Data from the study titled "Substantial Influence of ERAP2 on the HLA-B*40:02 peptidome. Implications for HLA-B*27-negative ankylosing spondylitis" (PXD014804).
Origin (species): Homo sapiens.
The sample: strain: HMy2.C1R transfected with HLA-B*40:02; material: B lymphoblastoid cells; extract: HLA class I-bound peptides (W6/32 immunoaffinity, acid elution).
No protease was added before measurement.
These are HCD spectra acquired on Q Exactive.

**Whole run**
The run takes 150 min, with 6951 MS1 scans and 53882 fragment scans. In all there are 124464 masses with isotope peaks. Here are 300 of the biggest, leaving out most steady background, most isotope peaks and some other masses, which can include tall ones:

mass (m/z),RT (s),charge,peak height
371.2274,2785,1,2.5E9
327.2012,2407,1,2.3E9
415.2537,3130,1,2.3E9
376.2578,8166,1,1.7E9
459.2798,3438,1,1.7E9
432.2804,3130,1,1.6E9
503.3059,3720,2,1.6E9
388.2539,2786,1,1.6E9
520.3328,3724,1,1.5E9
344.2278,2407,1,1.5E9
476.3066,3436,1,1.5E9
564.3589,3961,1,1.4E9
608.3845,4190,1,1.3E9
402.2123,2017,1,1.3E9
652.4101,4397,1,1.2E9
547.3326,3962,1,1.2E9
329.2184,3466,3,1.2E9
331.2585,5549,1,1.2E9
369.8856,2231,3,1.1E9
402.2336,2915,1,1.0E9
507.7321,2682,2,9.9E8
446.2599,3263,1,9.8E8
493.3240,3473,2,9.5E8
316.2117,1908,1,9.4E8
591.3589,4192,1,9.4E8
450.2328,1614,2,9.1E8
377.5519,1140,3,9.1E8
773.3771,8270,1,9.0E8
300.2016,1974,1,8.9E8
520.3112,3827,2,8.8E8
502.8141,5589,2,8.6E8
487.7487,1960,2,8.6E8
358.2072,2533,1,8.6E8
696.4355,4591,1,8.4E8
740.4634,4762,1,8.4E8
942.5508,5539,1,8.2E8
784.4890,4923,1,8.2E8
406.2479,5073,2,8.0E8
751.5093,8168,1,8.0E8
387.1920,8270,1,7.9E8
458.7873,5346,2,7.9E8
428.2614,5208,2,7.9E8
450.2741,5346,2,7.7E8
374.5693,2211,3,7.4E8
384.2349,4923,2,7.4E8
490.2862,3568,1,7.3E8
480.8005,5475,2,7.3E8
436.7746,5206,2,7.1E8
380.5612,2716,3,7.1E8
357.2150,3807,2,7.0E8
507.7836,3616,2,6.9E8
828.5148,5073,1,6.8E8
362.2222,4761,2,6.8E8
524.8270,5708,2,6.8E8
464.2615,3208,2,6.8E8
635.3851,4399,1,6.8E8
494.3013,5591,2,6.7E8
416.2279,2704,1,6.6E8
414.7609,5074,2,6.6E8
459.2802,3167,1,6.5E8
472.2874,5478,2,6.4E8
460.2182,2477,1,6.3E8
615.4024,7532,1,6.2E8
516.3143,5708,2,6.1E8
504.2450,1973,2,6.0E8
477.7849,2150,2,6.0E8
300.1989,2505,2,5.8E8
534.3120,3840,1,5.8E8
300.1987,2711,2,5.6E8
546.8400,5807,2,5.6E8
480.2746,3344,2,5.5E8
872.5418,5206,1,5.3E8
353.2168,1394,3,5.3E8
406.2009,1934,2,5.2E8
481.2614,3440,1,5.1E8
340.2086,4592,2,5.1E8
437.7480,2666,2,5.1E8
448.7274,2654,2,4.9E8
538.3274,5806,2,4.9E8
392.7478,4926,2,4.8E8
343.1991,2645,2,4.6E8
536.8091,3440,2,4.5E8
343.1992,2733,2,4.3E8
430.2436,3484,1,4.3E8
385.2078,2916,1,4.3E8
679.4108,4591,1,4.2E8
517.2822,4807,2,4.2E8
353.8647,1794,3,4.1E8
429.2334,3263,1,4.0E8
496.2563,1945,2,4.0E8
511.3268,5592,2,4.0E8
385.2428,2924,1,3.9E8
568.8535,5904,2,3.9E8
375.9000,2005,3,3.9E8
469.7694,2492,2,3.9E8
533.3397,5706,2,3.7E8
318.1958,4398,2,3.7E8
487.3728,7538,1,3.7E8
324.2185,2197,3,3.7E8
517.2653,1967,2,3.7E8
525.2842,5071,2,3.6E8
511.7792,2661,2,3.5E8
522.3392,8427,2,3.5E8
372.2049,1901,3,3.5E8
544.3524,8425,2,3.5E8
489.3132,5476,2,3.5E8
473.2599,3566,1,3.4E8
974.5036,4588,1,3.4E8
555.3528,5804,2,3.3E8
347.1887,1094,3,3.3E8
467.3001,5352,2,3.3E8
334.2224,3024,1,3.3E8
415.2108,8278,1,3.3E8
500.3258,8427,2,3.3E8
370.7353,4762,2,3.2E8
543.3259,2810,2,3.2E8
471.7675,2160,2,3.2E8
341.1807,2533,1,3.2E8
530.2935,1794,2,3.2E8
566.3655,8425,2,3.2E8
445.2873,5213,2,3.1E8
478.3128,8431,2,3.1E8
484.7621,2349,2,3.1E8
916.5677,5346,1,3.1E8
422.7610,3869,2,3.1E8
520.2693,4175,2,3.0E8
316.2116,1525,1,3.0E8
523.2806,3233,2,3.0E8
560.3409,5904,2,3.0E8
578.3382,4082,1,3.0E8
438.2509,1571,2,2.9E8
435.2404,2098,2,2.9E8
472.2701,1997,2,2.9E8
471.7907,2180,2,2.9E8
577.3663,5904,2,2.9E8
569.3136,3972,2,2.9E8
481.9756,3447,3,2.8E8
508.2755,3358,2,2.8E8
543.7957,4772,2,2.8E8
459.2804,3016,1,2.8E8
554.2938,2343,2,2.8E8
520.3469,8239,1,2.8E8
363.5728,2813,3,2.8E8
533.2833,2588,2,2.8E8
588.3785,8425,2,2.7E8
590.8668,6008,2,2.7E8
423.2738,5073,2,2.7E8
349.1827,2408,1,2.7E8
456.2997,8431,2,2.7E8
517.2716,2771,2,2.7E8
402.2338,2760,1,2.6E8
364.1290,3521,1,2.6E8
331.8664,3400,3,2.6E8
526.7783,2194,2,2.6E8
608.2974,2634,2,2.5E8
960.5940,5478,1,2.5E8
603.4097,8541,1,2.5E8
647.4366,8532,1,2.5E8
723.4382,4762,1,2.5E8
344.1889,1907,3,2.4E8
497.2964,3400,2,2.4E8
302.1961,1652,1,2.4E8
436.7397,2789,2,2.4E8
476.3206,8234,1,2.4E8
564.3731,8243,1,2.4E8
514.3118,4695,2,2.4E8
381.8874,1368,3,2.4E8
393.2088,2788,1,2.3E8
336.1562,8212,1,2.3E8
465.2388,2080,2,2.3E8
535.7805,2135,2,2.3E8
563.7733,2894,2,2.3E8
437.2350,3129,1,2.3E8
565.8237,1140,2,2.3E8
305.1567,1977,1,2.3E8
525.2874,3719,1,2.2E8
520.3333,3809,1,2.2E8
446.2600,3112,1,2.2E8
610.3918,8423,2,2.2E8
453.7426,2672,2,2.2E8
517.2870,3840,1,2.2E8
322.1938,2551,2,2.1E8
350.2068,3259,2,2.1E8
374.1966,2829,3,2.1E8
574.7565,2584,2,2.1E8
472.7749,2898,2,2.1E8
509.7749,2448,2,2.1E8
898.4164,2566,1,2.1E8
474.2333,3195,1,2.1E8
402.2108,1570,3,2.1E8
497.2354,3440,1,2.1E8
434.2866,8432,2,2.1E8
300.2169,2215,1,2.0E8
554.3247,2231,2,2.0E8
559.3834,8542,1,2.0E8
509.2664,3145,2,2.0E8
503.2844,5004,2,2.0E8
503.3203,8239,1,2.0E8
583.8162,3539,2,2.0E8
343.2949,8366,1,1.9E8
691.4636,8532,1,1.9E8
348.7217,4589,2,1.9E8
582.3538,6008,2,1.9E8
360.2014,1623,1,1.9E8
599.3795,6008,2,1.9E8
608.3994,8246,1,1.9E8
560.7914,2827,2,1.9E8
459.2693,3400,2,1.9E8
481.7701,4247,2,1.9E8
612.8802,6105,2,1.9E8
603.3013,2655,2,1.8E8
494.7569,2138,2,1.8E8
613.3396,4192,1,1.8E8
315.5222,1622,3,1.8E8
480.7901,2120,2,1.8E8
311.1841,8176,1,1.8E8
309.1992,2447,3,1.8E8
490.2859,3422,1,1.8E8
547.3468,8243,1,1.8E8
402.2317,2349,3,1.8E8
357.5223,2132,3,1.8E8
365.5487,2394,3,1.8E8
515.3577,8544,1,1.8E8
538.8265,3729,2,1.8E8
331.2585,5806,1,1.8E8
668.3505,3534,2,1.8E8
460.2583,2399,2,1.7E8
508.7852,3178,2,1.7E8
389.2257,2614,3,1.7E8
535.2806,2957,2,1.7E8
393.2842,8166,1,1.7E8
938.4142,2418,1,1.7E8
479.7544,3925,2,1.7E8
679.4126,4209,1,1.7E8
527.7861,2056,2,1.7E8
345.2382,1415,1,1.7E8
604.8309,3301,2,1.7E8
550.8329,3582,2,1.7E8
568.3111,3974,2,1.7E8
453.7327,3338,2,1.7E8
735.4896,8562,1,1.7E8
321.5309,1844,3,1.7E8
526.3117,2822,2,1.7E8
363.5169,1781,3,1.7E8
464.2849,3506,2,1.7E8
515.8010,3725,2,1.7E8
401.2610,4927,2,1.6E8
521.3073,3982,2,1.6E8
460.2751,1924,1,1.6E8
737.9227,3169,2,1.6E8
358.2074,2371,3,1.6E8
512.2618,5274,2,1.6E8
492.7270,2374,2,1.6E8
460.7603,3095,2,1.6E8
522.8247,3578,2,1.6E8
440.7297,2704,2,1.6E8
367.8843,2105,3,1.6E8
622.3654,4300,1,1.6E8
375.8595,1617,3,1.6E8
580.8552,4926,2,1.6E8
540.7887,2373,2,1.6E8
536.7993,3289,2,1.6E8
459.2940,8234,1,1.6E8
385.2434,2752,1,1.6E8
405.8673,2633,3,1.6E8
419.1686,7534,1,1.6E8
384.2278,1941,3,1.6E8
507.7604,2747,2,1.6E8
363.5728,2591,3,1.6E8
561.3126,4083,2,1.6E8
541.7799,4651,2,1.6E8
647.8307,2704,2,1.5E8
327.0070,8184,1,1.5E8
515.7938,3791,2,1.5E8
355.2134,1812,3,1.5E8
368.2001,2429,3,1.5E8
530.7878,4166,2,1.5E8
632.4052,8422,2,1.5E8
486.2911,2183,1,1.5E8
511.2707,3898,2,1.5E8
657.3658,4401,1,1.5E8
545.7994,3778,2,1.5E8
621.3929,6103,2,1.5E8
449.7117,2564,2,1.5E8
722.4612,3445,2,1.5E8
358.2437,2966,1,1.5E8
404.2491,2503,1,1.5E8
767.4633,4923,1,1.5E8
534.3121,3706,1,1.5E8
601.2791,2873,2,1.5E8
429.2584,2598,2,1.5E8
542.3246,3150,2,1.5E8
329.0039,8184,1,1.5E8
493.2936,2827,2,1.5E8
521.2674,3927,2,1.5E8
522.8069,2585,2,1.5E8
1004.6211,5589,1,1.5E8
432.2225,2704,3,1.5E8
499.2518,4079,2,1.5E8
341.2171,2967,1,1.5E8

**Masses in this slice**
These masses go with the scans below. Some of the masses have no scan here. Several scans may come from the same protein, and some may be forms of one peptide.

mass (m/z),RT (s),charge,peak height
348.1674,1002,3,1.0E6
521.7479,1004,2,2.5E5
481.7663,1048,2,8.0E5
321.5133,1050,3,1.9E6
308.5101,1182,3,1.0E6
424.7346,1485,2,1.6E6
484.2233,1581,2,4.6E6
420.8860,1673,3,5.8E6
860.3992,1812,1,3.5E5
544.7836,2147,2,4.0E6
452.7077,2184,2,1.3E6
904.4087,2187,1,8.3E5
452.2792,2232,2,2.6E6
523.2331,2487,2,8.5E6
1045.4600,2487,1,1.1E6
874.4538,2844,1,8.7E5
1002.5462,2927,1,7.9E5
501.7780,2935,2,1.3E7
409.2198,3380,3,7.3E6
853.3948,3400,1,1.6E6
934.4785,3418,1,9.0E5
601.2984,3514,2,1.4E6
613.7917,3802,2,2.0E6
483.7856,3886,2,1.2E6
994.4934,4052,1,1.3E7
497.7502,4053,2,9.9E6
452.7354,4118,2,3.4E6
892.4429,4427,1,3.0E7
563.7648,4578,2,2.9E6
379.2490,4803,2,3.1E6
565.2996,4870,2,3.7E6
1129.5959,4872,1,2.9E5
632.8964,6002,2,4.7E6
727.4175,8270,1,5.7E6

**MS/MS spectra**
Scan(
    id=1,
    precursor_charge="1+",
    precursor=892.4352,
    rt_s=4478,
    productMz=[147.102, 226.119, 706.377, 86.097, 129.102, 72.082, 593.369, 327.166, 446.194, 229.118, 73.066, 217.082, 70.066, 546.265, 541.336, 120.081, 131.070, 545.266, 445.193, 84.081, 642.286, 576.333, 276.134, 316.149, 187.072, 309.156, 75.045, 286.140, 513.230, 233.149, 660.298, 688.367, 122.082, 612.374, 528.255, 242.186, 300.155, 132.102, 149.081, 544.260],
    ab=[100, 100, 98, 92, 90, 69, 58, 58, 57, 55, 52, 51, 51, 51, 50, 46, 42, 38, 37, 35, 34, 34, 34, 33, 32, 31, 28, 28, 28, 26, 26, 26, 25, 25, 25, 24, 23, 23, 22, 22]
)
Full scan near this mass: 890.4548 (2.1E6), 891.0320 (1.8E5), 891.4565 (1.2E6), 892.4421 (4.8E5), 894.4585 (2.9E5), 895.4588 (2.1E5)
Fragment assignments: y1 132.102; y2 233.149; y6 706.377; b2 187.072; b5 513.230; b6 660.298; y6-H2O 688.367; b6-H2O 642.286; internal PQT-H2O 309.156; internal PQT 327.166; imm(P) 70.066; imm(L/I) 86.097; imm(F) 120.081
Sequence: GEPQTFTL (90%)
Protein: Integrin beta-1 (ITGB1, P05556)

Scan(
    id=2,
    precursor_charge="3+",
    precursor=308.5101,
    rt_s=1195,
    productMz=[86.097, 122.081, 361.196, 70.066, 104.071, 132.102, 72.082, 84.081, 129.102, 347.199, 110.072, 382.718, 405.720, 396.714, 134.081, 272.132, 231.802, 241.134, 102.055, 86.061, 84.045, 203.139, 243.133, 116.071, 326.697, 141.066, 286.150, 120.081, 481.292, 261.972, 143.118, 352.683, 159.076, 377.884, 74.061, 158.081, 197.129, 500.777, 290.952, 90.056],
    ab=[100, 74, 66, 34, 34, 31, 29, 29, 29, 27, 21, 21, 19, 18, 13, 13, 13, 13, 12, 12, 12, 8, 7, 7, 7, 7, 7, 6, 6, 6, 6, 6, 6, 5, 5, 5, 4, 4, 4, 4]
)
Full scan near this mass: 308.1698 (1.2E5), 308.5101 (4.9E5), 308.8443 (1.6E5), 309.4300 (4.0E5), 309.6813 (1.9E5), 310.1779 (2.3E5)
Fragment assignments: y1 132.102; y2 203.139; y6^2 326.697; b2 272.132; b4^2 243.133; b6^2 361.196; b7^2 396.714; b6-NH3^2 352.683; imm(V) 72.082; imm(L/I) 86.097; imm(H) 110.072
Sequence: RDGRVHAL (95%)
Protein: Vacuolar protein sorting-associated protein 11 homolog (VPS11, Q9H270)

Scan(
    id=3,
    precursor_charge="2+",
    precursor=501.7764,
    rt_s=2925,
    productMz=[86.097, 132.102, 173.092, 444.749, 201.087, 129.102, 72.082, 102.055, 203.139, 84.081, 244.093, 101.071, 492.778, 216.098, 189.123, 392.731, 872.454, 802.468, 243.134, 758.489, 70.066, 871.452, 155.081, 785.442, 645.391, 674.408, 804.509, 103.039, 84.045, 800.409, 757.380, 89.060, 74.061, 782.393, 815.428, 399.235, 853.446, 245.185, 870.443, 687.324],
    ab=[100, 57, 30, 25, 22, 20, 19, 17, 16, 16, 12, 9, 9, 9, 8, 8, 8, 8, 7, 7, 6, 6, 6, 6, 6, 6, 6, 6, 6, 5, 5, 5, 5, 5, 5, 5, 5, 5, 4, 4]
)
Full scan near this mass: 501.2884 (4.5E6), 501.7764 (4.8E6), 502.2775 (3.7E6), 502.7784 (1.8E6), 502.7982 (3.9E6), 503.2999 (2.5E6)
Fragment assignments: y1 132.102; y2 203.139; y6 674.408; y7 802.468; b2 201.087; b7 800.409; b8 871.452; y7-NH3 785.442; y7-H2O^2 392.731; b8-H2O 853.446; a2 173.092; imm(T) 74.061; imm(E-H2O) 84.045; imm(K-NH3) 84.081; imm(L/I) 86.097; imm(Q) 101.071; imm(E) 102.055
Sequence: AEQEKTLAL (99%)
Protein: Guanylate-binding protein 2 (GBP2, P32456)

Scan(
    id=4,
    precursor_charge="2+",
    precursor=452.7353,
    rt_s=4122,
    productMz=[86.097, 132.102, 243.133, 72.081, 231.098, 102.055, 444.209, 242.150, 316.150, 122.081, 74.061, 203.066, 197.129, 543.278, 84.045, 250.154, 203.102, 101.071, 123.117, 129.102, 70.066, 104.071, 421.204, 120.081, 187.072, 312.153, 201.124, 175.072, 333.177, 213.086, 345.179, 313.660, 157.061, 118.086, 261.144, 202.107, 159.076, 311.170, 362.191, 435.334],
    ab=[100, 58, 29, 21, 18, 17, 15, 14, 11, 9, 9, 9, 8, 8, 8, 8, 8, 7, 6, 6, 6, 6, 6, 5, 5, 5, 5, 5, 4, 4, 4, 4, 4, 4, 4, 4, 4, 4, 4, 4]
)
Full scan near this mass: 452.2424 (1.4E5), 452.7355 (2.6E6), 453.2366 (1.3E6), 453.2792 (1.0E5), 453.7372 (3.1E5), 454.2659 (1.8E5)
Fragment assignments: y1 132.102; y2 261.144; y3 362.191; b2 203.066; b3 316.150; b4 444.209; b5 543.278; y2-H2O 243.133; a2 175.072; internal VT 201.124; internal TE-CO 203.102; internal TE-H2O 213.086; internal TE 231.098; internal IQ 242.150; imm(V) 72.081; imm(T) 74.061; imm(E-H2O) 84.045; imm(L/I) 86.097; imm(Q) 101.071; imm(E) 102.055
Sequence: SDIQVTEL (90%)
Protein: E3 ubiquitin-protein ligase HERC2 (HERC2, O95714)

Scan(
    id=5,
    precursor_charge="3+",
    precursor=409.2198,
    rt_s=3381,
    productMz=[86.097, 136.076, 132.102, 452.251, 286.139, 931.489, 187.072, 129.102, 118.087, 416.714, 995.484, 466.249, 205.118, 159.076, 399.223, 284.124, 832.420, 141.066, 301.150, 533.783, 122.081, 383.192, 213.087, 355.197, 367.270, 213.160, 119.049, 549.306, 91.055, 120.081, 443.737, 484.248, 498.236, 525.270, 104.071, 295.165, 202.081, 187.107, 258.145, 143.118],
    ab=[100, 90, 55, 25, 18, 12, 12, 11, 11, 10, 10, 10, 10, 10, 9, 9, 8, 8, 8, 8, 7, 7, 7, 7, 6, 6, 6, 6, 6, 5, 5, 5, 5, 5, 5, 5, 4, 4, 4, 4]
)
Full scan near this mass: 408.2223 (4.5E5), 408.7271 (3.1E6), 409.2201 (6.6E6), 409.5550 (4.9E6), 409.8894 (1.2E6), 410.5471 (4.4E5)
Fragment assignments: y1 132.102; y2 295.165; b2 258.145; b4 549.306; b7 832.420; b7^2 416.714; b8 931.489; b8^2 466.249; internal DA-CO 159.076; internal DA 187.072; internal PD 213.087; internal PDA 284.124; internal DAV 286.139; internal PDAV 383.192; imm(L/I) 86.097; imm(Y) 136.076
Sequence: KEKYPDAVYL (99%)
Protein: Centromere protein P (CENPP, Q6IPU0)

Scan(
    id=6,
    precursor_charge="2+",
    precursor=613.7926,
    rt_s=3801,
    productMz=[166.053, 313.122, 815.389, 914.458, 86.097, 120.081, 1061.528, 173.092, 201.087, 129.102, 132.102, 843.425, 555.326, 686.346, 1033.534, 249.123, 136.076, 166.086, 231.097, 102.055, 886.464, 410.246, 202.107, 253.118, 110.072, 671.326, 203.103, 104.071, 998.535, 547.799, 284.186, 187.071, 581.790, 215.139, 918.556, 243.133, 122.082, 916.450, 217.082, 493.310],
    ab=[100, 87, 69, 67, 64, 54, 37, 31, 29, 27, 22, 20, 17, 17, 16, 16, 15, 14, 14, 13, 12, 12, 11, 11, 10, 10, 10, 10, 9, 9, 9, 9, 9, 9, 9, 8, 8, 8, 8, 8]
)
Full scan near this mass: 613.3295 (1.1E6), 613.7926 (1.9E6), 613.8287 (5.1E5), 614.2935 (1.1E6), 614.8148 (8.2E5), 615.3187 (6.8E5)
Fragment assignments: y1 166.053; y2 313.122; b2 217.082; b6 686.346; b7 815.389; b8 914.458; b9 1061.528; y2-CH4SO 249.123; a8 886.464; a9 1033.534; precursor-CH4SO^2 581.790; internal EA-CO 173.092; internal EA 201.087; internal IE-CO 215.139; internal IE 243.133; imm(L/I) 86.097; imm(E) 102.055; imm(F) 120.081
Sequence: SEREAIEVFM(+15.99) (99%)
Protein: Guanylate-binding protein 2 (GBP2, P32456) (or a close relative)

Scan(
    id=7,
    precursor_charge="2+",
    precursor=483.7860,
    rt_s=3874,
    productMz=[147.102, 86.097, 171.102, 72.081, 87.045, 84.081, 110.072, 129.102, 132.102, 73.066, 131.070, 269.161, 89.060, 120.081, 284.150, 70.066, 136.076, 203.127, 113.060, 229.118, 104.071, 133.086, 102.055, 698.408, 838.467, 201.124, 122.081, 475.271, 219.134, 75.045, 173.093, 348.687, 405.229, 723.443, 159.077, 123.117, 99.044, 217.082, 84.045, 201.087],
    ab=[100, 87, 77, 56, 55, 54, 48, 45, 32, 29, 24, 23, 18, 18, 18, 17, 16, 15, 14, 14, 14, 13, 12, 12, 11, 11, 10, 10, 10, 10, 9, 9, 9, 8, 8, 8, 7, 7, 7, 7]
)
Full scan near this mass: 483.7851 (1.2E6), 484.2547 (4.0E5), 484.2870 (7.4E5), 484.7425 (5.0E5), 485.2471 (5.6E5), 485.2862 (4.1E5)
Fragment assignments: y1 132.102; y2 269.161; y6 723.443; y7 838.467; b6 698.408; precursor-NH3^2 475.271; imm(V) 72.081; imm(E-H2O) 84.045; imm(K-NH3) 84.081; imm(L/I) 86.097; imm(E) 102.055; imm(H) 110.072
Sequence: KDVEILHL (98%)
Protein: Cytospin-A (SPECC1L, Q69YQ0)

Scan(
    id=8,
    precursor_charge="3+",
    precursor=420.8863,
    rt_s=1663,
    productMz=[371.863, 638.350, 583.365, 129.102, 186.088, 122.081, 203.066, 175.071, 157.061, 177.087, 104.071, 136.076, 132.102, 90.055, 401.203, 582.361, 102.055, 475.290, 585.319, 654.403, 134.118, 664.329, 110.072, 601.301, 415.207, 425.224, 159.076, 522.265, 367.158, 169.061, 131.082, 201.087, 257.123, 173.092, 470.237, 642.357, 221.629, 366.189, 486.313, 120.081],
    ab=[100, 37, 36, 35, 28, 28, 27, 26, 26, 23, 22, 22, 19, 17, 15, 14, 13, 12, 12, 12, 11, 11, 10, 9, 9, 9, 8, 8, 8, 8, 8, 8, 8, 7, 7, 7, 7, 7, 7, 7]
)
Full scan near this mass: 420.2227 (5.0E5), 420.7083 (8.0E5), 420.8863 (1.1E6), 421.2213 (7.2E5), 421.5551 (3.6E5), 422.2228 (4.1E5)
Fragment assignments: y4 522.265; b3^2 221.629; b8^2 470.237; y7-H2O^2 401.203; b3-NH3 425.224; precursor-NH3^3 415.207; imm(E) 102.055; imm(F) 120.081
Sequence: RERPAEAERF (90%)
Protein: Guanine nucleotide exchange factor VAV2 (VAV2, P52735)

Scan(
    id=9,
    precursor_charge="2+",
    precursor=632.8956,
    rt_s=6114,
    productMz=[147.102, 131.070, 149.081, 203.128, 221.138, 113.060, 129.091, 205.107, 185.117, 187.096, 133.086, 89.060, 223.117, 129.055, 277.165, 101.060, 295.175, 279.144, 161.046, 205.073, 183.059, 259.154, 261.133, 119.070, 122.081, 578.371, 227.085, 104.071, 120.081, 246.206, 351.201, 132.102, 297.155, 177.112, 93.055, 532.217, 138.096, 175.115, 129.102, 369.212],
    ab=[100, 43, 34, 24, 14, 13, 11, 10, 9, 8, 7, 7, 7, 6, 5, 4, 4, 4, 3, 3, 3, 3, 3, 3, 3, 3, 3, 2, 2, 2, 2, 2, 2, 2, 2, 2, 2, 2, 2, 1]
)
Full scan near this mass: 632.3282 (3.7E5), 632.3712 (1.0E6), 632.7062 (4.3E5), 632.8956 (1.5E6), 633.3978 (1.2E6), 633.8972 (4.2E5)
Fragment assignments: no assignments
Sequence: no reliable match

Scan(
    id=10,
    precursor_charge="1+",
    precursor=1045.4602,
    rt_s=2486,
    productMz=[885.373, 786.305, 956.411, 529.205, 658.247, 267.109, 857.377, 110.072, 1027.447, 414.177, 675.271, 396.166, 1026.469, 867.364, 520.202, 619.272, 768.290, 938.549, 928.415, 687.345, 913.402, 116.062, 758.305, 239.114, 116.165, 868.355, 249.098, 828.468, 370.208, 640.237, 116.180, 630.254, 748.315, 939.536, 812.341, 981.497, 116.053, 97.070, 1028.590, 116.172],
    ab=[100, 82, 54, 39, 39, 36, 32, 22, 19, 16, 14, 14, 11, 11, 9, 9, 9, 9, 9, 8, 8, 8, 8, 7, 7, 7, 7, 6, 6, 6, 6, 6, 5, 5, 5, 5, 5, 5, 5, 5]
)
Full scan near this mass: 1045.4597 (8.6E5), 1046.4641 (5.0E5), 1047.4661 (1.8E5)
Fragment assignments: b2 267.109; b3 414.177; b4 529.205; b5 658.247; b6 786.305; b7 885.373; b8 956.411; y4-H2O 370.208; b5-H2O 640.237; b6-H2O 768.290; b7-H2O 867.364; b7-NH3 868.355; a2 239.114; a5 630.254; a7 857.377; a8 928.415; precursor-H2O 1027.447; internal FDEQ 520.202; imm(H) 110.072
Sequence: HEFDEQVAA (99%)
Protein: E3 ubiquitin-protein ligase HERC2 (HERC2, O95714)

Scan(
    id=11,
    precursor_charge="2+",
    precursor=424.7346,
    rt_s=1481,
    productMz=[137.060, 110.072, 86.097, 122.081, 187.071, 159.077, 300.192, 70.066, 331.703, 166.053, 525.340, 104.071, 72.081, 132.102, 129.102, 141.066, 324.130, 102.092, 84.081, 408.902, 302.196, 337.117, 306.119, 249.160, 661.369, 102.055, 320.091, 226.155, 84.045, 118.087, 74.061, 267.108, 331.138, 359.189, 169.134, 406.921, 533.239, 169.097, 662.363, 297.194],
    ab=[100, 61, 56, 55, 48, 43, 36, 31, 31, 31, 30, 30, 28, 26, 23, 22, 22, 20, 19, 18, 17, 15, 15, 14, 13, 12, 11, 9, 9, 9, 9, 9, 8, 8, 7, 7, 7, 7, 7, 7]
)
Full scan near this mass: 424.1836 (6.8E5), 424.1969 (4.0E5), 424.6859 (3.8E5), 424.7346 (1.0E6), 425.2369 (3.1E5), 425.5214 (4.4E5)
Fragment assignments: y1 132.102; y3 300.192; y5 525.340; y6^2 331.703; b2 187.071; b3 324.130; b7^2 359.189; b3-H2O 306.119; a2 159.077; internal PA 169.097; internal PK 226.155; internal EH 267.108; internal KPA 297.194; imm(P) 70.066; imm(E-H2O) 84.045; imm(K-NH3) 84.081; imm(L/I) 86.097; imm(E) 102.055; imm(H) 110.072
Sequence: GEHPKPAL (95%)
Protein: Semaphorin-4D (SEMA4D, Q92854)

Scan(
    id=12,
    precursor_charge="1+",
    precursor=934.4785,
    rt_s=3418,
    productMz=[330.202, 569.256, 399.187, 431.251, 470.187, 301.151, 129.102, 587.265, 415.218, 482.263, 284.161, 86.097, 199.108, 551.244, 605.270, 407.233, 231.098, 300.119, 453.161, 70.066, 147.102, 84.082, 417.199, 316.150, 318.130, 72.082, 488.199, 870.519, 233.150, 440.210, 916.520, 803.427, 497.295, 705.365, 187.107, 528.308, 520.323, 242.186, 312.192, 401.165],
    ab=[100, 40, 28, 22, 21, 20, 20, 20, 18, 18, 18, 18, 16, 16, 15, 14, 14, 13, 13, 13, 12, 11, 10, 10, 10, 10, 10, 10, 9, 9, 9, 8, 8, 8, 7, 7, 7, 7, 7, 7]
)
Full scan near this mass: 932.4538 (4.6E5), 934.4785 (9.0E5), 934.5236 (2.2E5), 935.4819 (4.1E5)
Fragment assignments: y2 233.150; y3 330.202; y4 431.251; b2 231.098; b3 318.130; b4 417.199; y3-H2O 312.192; b4-H2O 399.187; b6-H2O 587.265; internal SV 187.107; internal TP 199.108; internal ESV 316.150; imm(P) 70.066; imm(V) 72.082; imm(L/I) 86.097
Sequence: TESVSTPTL (90%)
Protein: E3 ubiquitin-protein ligase HERC2 (HERC2, O95714)

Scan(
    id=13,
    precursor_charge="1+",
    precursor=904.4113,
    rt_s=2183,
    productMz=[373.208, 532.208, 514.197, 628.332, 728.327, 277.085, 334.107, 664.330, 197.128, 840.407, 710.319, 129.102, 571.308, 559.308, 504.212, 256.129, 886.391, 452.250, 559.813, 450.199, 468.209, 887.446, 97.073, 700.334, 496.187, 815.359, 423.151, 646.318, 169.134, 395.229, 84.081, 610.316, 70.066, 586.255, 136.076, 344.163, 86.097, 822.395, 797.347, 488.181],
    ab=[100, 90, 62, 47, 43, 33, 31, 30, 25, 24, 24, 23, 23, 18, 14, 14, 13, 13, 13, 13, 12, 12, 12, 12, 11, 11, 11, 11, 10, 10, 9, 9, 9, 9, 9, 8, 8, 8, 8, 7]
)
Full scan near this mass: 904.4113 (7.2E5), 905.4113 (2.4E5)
Fragment assignments: y4 373.208; y6 571.308; y7 628.332; b2 277.085; b3 334.107; b5 532.208; b7 728.327; b8 815.359; y7-H2O 610.316; b5-CH4SO 468.209; b5-H2O 514.197; b7-CH4SO 664.330; b7-H2O 710.319; b8-H2O 797.347; a5 504.212; a7 700.334; precursor-CH4SO 840.407; precursor-H2O 886.391; internal PV-CO 169.134; internal PV 197.128; internal GPT 256.129; internal PTPV 395.229; imm(P) 70.066
Sequence: M(+15.99)EGPTPVSA (99%)
Protein: NADH-ubiquinone oxidoreductase chain 5 (MT-ND5, P03915)

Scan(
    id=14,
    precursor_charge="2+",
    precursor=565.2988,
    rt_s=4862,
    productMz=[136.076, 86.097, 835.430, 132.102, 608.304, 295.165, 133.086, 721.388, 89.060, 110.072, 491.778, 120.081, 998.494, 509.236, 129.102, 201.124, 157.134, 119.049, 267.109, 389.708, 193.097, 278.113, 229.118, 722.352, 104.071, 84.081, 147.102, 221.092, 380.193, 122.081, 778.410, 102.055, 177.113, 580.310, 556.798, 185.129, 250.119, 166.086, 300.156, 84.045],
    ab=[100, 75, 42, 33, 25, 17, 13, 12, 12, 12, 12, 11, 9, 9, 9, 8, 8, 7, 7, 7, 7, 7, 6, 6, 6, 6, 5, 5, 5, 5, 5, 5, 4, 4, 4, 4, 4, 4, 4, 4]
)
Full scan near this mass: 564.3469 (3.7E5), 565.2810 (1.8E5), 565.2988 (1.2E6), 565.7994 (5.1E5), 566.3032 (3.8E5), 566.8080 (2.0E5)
Fragment assignments: y1 132.102; y2 295.165; b2 267.109; b3 380.193; b4 509.236; b5 608.304; b6 721.388; b7 778.410; b7^2 389.708; b8 835.430; b9 998.494; a5 580.310; internal GY-CO 193.097; internal EV-CO 201.124; internal GY 221.092; internal EV 229.118; internal GGY 278.113; imm(E-H2O) 84.045; imm(L/I) 86.097; imm(E) 102.055; imm(H) 110.072; imm(Y) 136.076
Sequence: HEIEVIGGYL (99%)
Protein: Taperin (TPRN, Q4KMQ1)

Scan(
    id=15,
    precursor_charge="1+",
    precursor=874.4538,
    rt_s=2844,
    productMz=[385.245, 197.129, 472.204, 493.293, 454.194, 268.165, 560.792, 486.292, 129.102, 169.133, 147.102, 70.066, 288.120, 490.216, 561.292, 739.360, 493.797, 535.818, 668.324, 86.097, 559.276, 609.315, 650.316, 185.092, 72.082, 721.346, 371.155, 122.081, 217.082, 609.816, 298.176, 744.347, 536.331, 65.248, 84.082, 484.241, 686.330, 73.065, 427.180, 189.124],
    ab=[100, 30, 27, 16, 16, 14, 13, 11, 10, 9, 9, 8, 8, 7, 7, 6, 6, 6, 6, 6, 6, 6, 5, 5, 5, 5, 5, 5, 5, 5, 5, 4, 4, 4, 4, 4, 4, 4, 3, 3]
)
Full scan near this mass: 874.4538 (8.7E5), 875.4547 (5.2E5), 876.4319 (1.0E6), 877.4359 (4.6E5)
Fragment assignments: y2 189.124; y4 385.245; y5 486.292; b2 217.082; b3 288.120; b5 490.216; b7 686.330; b4-H2O 371.155; b5-H2O 472.204; b7-H2O 668.324; b8-H2O 739.360; internal PV-CO 169.133; internal PV 197.129; internal PVA 268.165; internal TPV 298.176; imm(P) 70.066; imm(V) 72.082
Sequence: SEATTPVAV (99%)
Protein: E3 ubiquitin-protein ligase HERC2 (HERC2, O95714)

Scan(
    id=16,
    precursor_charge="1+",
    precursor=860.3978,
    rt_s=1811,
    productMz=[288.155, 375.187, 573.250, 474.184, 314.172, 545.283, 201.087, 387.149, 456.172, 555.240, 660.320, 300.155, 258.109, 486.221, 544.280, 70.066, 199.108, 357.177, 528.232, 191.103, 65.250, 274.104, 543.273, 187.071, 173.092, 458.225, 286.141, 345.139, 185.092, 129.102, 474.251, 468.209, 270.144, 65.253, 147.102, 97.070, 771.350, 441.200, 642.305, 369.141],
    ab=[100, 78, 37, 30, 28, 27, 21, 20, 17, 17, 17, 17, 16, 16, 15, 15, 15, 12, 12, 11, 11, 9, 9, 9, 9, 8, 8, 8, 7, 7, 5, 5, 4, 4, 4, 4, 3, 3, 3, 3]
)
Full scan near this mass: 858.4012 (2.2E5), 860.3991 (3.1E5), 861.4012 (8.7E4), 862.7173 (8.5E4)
Fragment assignments: y2 191.103; y3 288.155; y4 375.187; y5 474.251; b2 187.071; b3 258.109; b4 387.149; b5 486.221; b6 573.250; b8 771.350; y2-H2O 173.092; y3-H2O 270.144; y4-H2O 357.177; b4-H2O 369.141; b5-H2O 468.209; b6-H2O 555.240; a5 458.225; internal SP 185.092; internal PT 199.108; internal EA 201.087; internal SPT 286.141; internal AEV 300.155; imm(P) 70.066
Sequence: GEAEVSPTA (99%)
Protein: Interferon regulatory factor 2-binding protein 1 (IRF2BP1, Q8IU81)

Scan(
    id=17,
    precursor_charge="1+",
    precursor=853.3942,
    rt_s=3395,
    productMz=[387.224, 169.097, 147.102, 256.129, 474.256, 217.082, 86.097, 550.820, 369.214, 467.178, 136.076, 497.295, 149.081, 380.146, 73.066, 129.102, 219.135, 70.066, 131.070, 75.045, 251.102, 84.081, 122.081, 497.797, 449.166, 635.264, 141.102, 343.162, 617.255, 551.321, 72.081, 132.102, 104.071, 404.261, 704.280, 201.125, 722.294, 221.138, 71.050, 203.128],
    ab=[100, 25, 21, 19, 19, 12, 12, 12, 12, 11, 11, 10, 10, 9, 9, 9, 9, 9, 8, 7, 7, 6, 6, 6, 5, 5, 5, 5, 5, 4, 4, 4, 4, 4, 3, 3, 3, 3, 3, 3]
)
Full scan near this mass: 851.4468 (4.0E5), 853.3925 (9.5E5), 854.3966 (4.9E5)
Fragment assignments: y1 132.102; y2 219.135; y4 387.224; y5 474.256; b2 217.082; b3 380.146; b4 467.178; b6 635.264; b7 722.294; y2-H2O 201.125; y4-H2O 369.214; b4-H2O 449.166; b6-H2O 617.255; internal PA-CO 141.102; internal PA 169.097; internal YS 251.102; internal SPA 256.129; internal SPAS 343.162; imm(P) 70.066; imm(L/I) 86.097; imm(Y) 136.076
Sequence: SEYSPASL (99%)
Protein: Zinc finger protein with KRAB and SCAN domains 1 (ZKSCAN1, P17029)

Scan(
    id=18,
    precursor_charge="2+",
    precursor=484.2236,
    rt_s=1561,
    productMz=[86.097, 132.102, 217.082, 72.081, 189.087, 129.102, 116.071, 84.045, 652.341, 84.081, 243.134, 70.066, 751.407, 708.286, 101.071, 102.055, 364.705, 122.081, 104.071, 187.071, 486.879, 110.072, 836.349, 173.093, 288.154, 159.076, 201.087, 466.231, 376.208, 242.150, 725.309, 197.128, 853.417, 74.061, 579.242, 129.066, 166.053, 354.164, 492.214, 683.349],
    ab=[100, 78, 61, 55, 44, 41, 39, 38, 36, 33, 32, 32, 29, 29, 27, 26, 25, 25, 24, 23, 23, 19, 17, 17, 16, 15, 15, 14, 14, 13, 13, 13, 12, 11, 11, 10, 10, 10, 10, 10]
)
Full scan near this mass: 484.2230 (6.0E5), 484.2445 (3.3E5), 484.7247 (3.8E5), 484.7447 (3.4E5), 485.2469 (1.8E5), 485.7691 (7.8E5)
Fragment assignments: y1 132.102; b4 492.214; b5 579.242; b6 708.286; b7 836.349; y2-H2O 242.150; y2-NH3 243.134; imm(T) 74.061; imm(E-H2O) 84.045; imm(K-NH3) 84.081; imm(L/I) 86.097; imm(Q) 101.071; imm(E) 102.055
Sequence: KDM(+15.99)TSEQL (99%)
Protein: Sodium/potassium-transporting ATPase subunit alpha-1 (ATP1A1, P05023) (or a close relative)

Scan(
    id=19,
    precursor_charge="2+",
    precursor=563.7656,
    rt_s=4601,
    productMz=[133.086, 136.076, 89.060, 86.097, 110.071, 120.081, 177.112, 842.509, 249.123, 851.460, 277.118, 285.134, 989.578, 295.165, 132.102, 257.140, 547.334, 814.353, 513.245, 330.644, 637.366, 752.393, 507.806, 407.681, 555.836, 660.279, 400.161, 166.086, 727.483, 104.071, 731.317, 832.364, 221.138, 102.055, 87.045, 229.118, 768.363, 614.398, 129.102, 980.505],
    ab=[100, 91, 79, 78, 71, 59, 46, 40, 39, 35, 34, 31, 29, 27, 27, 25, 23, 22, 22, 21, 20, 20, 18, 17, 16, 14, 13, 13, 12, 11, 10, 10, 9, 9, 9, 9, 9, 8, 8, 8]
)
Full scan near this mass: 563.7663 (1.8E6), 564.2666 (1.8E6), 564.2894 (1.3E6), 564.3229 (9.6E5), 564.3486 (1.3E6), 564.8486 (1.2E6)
Fragment assignments: y1 132.102; y2 295.165; b3 400.161; b4 513.245; b5 660.279; b5^2 330.644; b6 731.317; b7 832.364; b7-CH4SO 768.363; b7-H2O 814.353; b7-H2O^2 407.681; imm(L/I) 86.097; imm(H) 110.071; imm(F) 120.081; imm(Y) 136.076
Sequence: HDFIM(+15.99)ATYL (98%)
Protein: ATP-binding cassette sub-family E member 1 (ABCE1, P61221)
Likely also present: HFDIVIRNL (2+), giving b2 285.134; y5 614.398; y6 727.483; y7 842.509; y8 989.578

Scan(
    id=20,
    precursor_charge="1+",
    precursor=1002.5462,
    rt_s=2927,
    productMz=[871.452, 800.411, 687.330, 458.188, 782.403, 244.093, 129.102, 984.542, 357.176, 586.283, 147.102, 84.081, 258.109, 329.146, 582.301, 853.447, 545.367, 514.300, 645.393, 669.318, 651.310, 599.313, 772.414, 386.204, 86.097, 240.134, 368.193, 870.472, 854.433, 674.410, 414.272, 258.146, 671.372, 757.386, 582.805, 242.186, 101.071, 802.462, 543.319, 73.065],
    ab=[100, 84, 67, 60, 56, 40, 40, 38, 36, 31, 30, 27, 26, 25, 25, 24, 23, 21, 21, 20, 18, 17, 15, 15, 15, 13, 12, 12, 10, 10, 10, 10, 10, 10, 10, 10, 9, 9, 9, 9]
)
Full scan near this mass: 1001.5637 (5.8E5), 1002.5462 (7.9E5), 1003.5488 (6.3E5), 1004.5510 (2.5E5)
Same neutral mass as scan 3, at another charge and at about the same time. Recurring here: that scan's b7, b8, y6 and y7.
Fragment assignments: y5 545.367; y6 674.410; y7 802.462; b3 329.146; b4 458.188; b5 586.283; b6 687.330; b7 800.411; b8 871.452; b6-H2O 669.318; b7-H2O 782.403; b8-H2O 853.447; b8-NH3 854.433; a7 772.414; precursor-H2O 984.542; internal EK-H2O 240.134; internal EQ 258.109; internal EK 258.146; internal QEK-H2O 368.193; internal QEK 386.204; internal KTLA 414.272; imm(K-NH3) 84.081; imm(L/I) 86.097; imm(Q) 101.071
Sequence: AEQEKTLAL (99%)
Protein: Guanylate-binding protein 2 (GBP2, P32456)

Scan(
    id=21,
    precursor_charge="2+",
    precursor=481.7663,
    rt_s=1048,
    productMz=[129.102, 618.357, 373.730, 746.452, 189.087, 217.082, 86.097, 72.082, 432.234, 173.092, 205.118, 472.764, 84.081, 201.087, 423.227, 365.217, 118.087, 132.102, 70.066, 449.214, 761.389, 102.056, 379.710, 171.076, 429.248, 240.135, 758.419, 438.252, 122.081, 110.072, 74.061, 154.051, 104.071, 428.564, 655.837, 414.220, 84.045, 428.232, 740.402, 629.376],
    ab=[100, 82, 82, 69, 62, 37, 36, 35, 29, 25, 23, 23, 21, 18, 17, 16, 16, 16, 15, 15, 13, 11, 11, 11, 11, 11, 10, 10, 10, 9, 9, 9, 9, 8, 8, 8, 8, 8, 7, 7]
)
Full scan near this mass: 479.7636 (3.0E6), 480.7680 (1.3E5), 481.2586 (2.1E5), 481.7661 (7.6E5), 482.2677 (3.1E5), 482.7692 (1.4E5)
Fragment assignments: y1 118.087; y2 205.118; y6 618.357; y7 746.452; y7^2 373.730; y8^2 438.252; b2 217.082; b7 758.419; b7^2 379.710; b8^2 423.227; y7-NH3^2 365.217; y8-H2O^2 429.248; b7-H2O 740.402; b8-H2O^2 414.220; a2 189.087; precursor-H2O^2 472.764; imm(V) 72.082; imm(T) 74.061; imm(E-H2O) 84.045; imm(K-NH3) 84.081; imm(E) 102.056
Sequence: SEKGRVTSV (99%)
Protein: Ligand-dependent nuclear receptor-interacting factor 1 (LRIF1, Q5T3J3)

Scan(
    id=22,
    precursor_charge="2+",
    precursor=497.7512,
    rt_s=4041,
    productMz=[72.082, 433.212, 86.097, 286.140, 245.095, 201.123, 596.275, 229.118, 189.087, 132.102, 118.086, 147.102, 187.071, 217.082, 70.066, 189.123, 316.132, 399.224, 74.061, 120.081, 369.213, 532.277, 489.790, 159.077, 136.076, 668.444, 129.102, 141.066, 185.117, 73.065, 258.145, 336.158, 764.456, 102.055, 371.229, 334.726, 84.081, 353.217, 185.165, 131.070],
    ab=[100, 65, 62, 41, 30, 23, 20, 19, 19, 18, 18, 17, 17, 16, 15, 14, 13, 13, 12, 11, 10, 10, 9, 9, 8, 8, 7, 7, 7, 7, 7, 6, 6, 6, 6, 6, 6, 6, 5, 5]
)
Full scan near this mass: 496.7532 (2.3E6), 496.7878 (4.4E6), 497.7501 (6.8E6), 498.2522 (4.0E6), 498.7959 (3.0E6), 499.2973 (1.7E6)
Fragment assignments: y1 118.086; y2 189.123; y3 336.158; y4 433.212; y5 596.275; b2 187.071; b3 286.140; b4 399.224; y4-CH4SO 369.213; y5-CH4SO 532.277; a2 159.077; a3 258.145; a4 371.229; internal PM(+15.99) 245.095; internal PM(+15.99)A 316.132; imm(P) 70.066; imm(V) 72.082; imm(L/I) 86.097; imm(Y) 136.076
Sequence: ADVIYPM(+15.99)AV (99%)
Protein: mRNA export factor RAE1 (RAE1, P78406)

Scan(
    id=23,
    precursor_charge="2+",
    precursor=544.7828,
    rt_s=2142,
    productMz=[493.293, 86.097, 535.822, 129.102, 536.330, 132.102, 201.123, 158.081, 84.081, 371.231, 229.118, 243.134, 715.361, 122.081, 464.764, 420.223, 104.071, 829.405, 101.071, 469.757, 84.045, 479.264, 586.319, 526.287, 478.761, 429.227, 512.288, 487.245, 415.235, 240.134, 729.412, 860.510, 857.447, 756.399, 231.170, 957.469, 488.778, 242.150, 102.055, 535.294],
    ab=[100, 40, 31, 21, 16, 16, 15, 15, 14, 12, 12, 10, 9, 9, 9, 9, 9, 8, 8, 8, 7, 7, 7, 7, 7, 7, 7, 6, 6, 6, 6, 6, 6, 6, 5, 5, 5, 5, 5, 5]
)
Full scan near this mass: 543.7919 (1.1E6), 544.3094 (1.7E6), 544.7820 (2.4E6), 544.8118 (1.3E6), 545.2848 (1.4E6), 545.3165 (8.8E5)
Fragment assignments: y1 132.102; b3 371.231; b5 586.319; b6 715.361; b7 829.405; b8 957.469; y2-H2O 242.150; y2-NH3 243.134; b2-H2O 240.134; imm(E-H2O) 84.045; imm(K-NH3) 84.081; imm(L/I) 86.097; imm(Q) 101.071; imm(E) 102.055
Sequence: KELSQENQL (99%)
Protein: Peroxisomal N(1)-acetyl-spermine/spermidine oxidase (PAOX, Q6QHF9)

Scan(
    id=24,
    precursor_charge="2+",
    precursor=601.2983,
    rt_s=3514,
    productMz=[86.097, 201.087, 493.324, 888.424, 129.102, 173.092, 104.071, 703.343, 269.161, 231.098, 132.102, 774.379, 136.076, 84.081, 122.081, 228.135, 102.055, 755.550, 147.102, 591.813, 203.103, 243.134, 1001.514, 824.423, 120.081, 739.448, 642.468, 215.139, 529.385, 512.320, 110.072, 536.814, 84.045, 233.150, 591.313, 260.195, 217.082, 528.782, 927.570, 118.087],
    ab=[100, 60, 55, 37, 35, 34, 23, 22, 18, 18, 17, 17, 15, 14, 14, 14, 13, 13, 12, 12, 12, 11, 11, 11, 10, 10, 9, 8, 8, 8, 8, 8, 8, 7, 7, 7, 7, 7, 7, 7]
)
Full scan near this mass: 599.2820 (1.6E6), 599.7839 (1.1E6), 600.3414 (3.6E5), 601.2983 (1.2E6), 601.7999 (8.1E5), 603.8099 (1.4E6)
Fragment assignments: y1 132.102; y2 269.161; y6 703.343; y7 774.379; y8 888.424; y9 1001.514; b2 201.087; y8-CH4SO 824.423; a2 173.092; internal EI-CO 215.139; internal IN 228.135; internal EI 243.134; imm(E-H2O) 84.045; imm(L/I) 86.097; imm(E) 102.055; imm(H) 110.072
Sequence: AEINATM(+15.99)SVHL (99%)
Protein: Septin-11 (SEPTIN11, Q9NVA2)

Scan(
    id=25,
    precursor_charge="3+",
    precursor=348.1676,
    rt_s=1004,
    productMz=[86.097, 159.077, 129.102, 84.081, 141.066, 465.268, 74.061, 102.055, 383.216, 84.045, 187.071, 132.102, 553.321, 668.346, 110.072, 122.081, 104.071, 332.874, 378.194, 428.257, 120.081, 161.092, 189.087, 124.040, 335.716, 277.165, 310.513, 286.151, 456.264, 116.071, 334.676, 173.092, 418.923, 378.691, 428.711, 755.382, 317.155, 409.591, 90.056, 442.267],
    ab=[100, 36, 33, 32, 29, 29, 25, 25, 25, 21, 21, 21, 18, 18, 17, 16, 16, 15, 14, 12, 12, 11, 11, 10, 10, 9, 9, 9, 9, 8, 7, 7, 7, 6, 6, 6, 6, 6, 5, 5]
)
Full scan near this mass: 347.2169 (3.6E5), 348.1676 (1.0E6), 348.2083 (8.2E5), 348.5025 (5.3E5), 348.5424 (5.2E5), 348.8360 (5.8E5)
Fragment assignments: y1 90.056; y3 383.216; y5 553.321; y5^2 277.165; y6 668.346; y6^2 334.676; y7 755.382; y7^2 378.194; b2 187.071; a2 159.077; internal TS-CO 161.092; internal TS 189.087; imm(T) 74.061; imm(E-H2O) 84.045; imm(L/I) 86.097; imm(E) 102.055; imm(H) 110.072
Sequence: GETSDGIHRA (99%)
Protein: Protein tweety homolog 3 (TTYH3, Q9C0H2)

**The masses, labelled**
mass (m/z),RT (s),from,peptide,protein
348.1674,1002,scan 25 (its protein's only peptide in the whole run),GETSDGIHRA,TTYH3 (rests on one peptide)
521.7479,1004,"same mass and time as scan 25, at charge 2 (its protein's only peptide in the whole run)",GETSDGIHRA,TTYH3 (rests on one peptide)
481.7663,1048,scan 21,SEKGRVTSV,LRIF1
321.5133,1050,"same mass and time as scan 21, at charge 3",SEKGRVTSV,LRIF1
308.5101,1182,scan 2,RDGRVHAL,VPS11
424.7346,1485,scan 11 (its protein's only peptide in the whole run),GEHPKPAL,SEMA4D (rests on one peptide)
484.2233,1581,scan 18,KDM(+15.99)TSEQL,ATP1A1 (or a close relative)
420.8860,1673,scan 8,RERPAEAERF,VAV2
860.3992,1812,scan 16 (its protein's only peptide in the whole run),GEAEVSPTA,IRF2BP1 (rests on one peptide)
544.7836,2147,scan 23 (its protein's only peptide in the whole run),KELSQENQL,PAOX (rests on one peptide)
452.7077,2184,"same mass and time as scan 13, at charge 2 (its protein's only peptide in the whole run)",M(+15.99)EGPTPVSA,MT-ND5 (rests on one peptide)
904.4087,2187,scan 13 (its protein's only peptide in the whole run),M(+15.99)EGPTPVSA,MT-ND5 (rests on one peptide)
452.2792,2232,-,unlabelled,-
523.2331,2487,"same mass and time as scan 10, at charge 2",HEFDEQVAA,HERC2
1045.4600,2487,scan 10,HEFDEQVAA,HERC2
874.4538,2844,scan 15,SEATTPVAV,HERC2
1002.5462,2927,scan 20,AEQEKTLAL,GBP2
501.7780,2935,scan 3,AEQEKTLAL,GBP2
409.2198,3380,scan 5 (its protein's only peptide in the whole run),KEKYPDAVYL,CENPP (rests on one peptide)
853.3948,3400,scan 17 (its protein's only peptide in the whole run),SEYSPASL,ZKSCAN1 (rests on one peptide)
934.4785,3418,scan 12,TESVSTPTL,HERC2
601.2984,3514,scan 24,AEINATM(+15.99)SVHL,SEPTIN11
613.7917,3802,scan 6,SEREAIEVFM(+15.99),GBP2 (or a close relative)
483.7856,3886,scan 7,KDVEILHL,SPECC1L
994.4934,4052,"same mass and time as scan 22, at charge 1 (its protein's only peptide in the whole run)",ADVIYPM(+15.99)AV,RAE1 (rests on one peptide)
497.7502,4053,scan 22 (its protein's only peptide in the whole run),ADVIYPM(+15.99)AV,RAE1 (rests on one peptide)
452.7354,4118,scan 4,SDIQVTEL,HERC2
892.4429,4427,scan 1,GEPQTFTL,ITGB1
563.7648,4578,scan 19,HDFIM(+15.99)ATYL,ABCE1
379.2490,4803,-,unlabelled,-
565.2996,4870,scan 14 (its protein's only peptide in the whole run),HEIEVIGGYL,TPRN (rests on one peptide)
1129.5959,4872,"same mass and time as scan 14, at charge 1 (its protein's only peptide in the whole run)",HEIEVIGGYL,TPRN (rests on one peptide)
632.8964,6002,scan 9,unlabelled,-
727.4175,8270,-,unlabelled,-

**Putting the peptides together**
- Scans 3, 6 and 20: 2 peptides of Guanylate-binding protein 2 (GBP2, P32456). These scans cover residues 358-367 and 542-550 of its 591 residues. 1 of the peptides could also come from a close relative.
- Scans 4, 10, 12 and 15: 4 peptides of E3 ubiquitin-protein ligase HERC2 (HERC2, O95714). These scans cover residues 2432-2440, 2506-2513, 4022-4030 and 4640-4648 of its 4834 residues.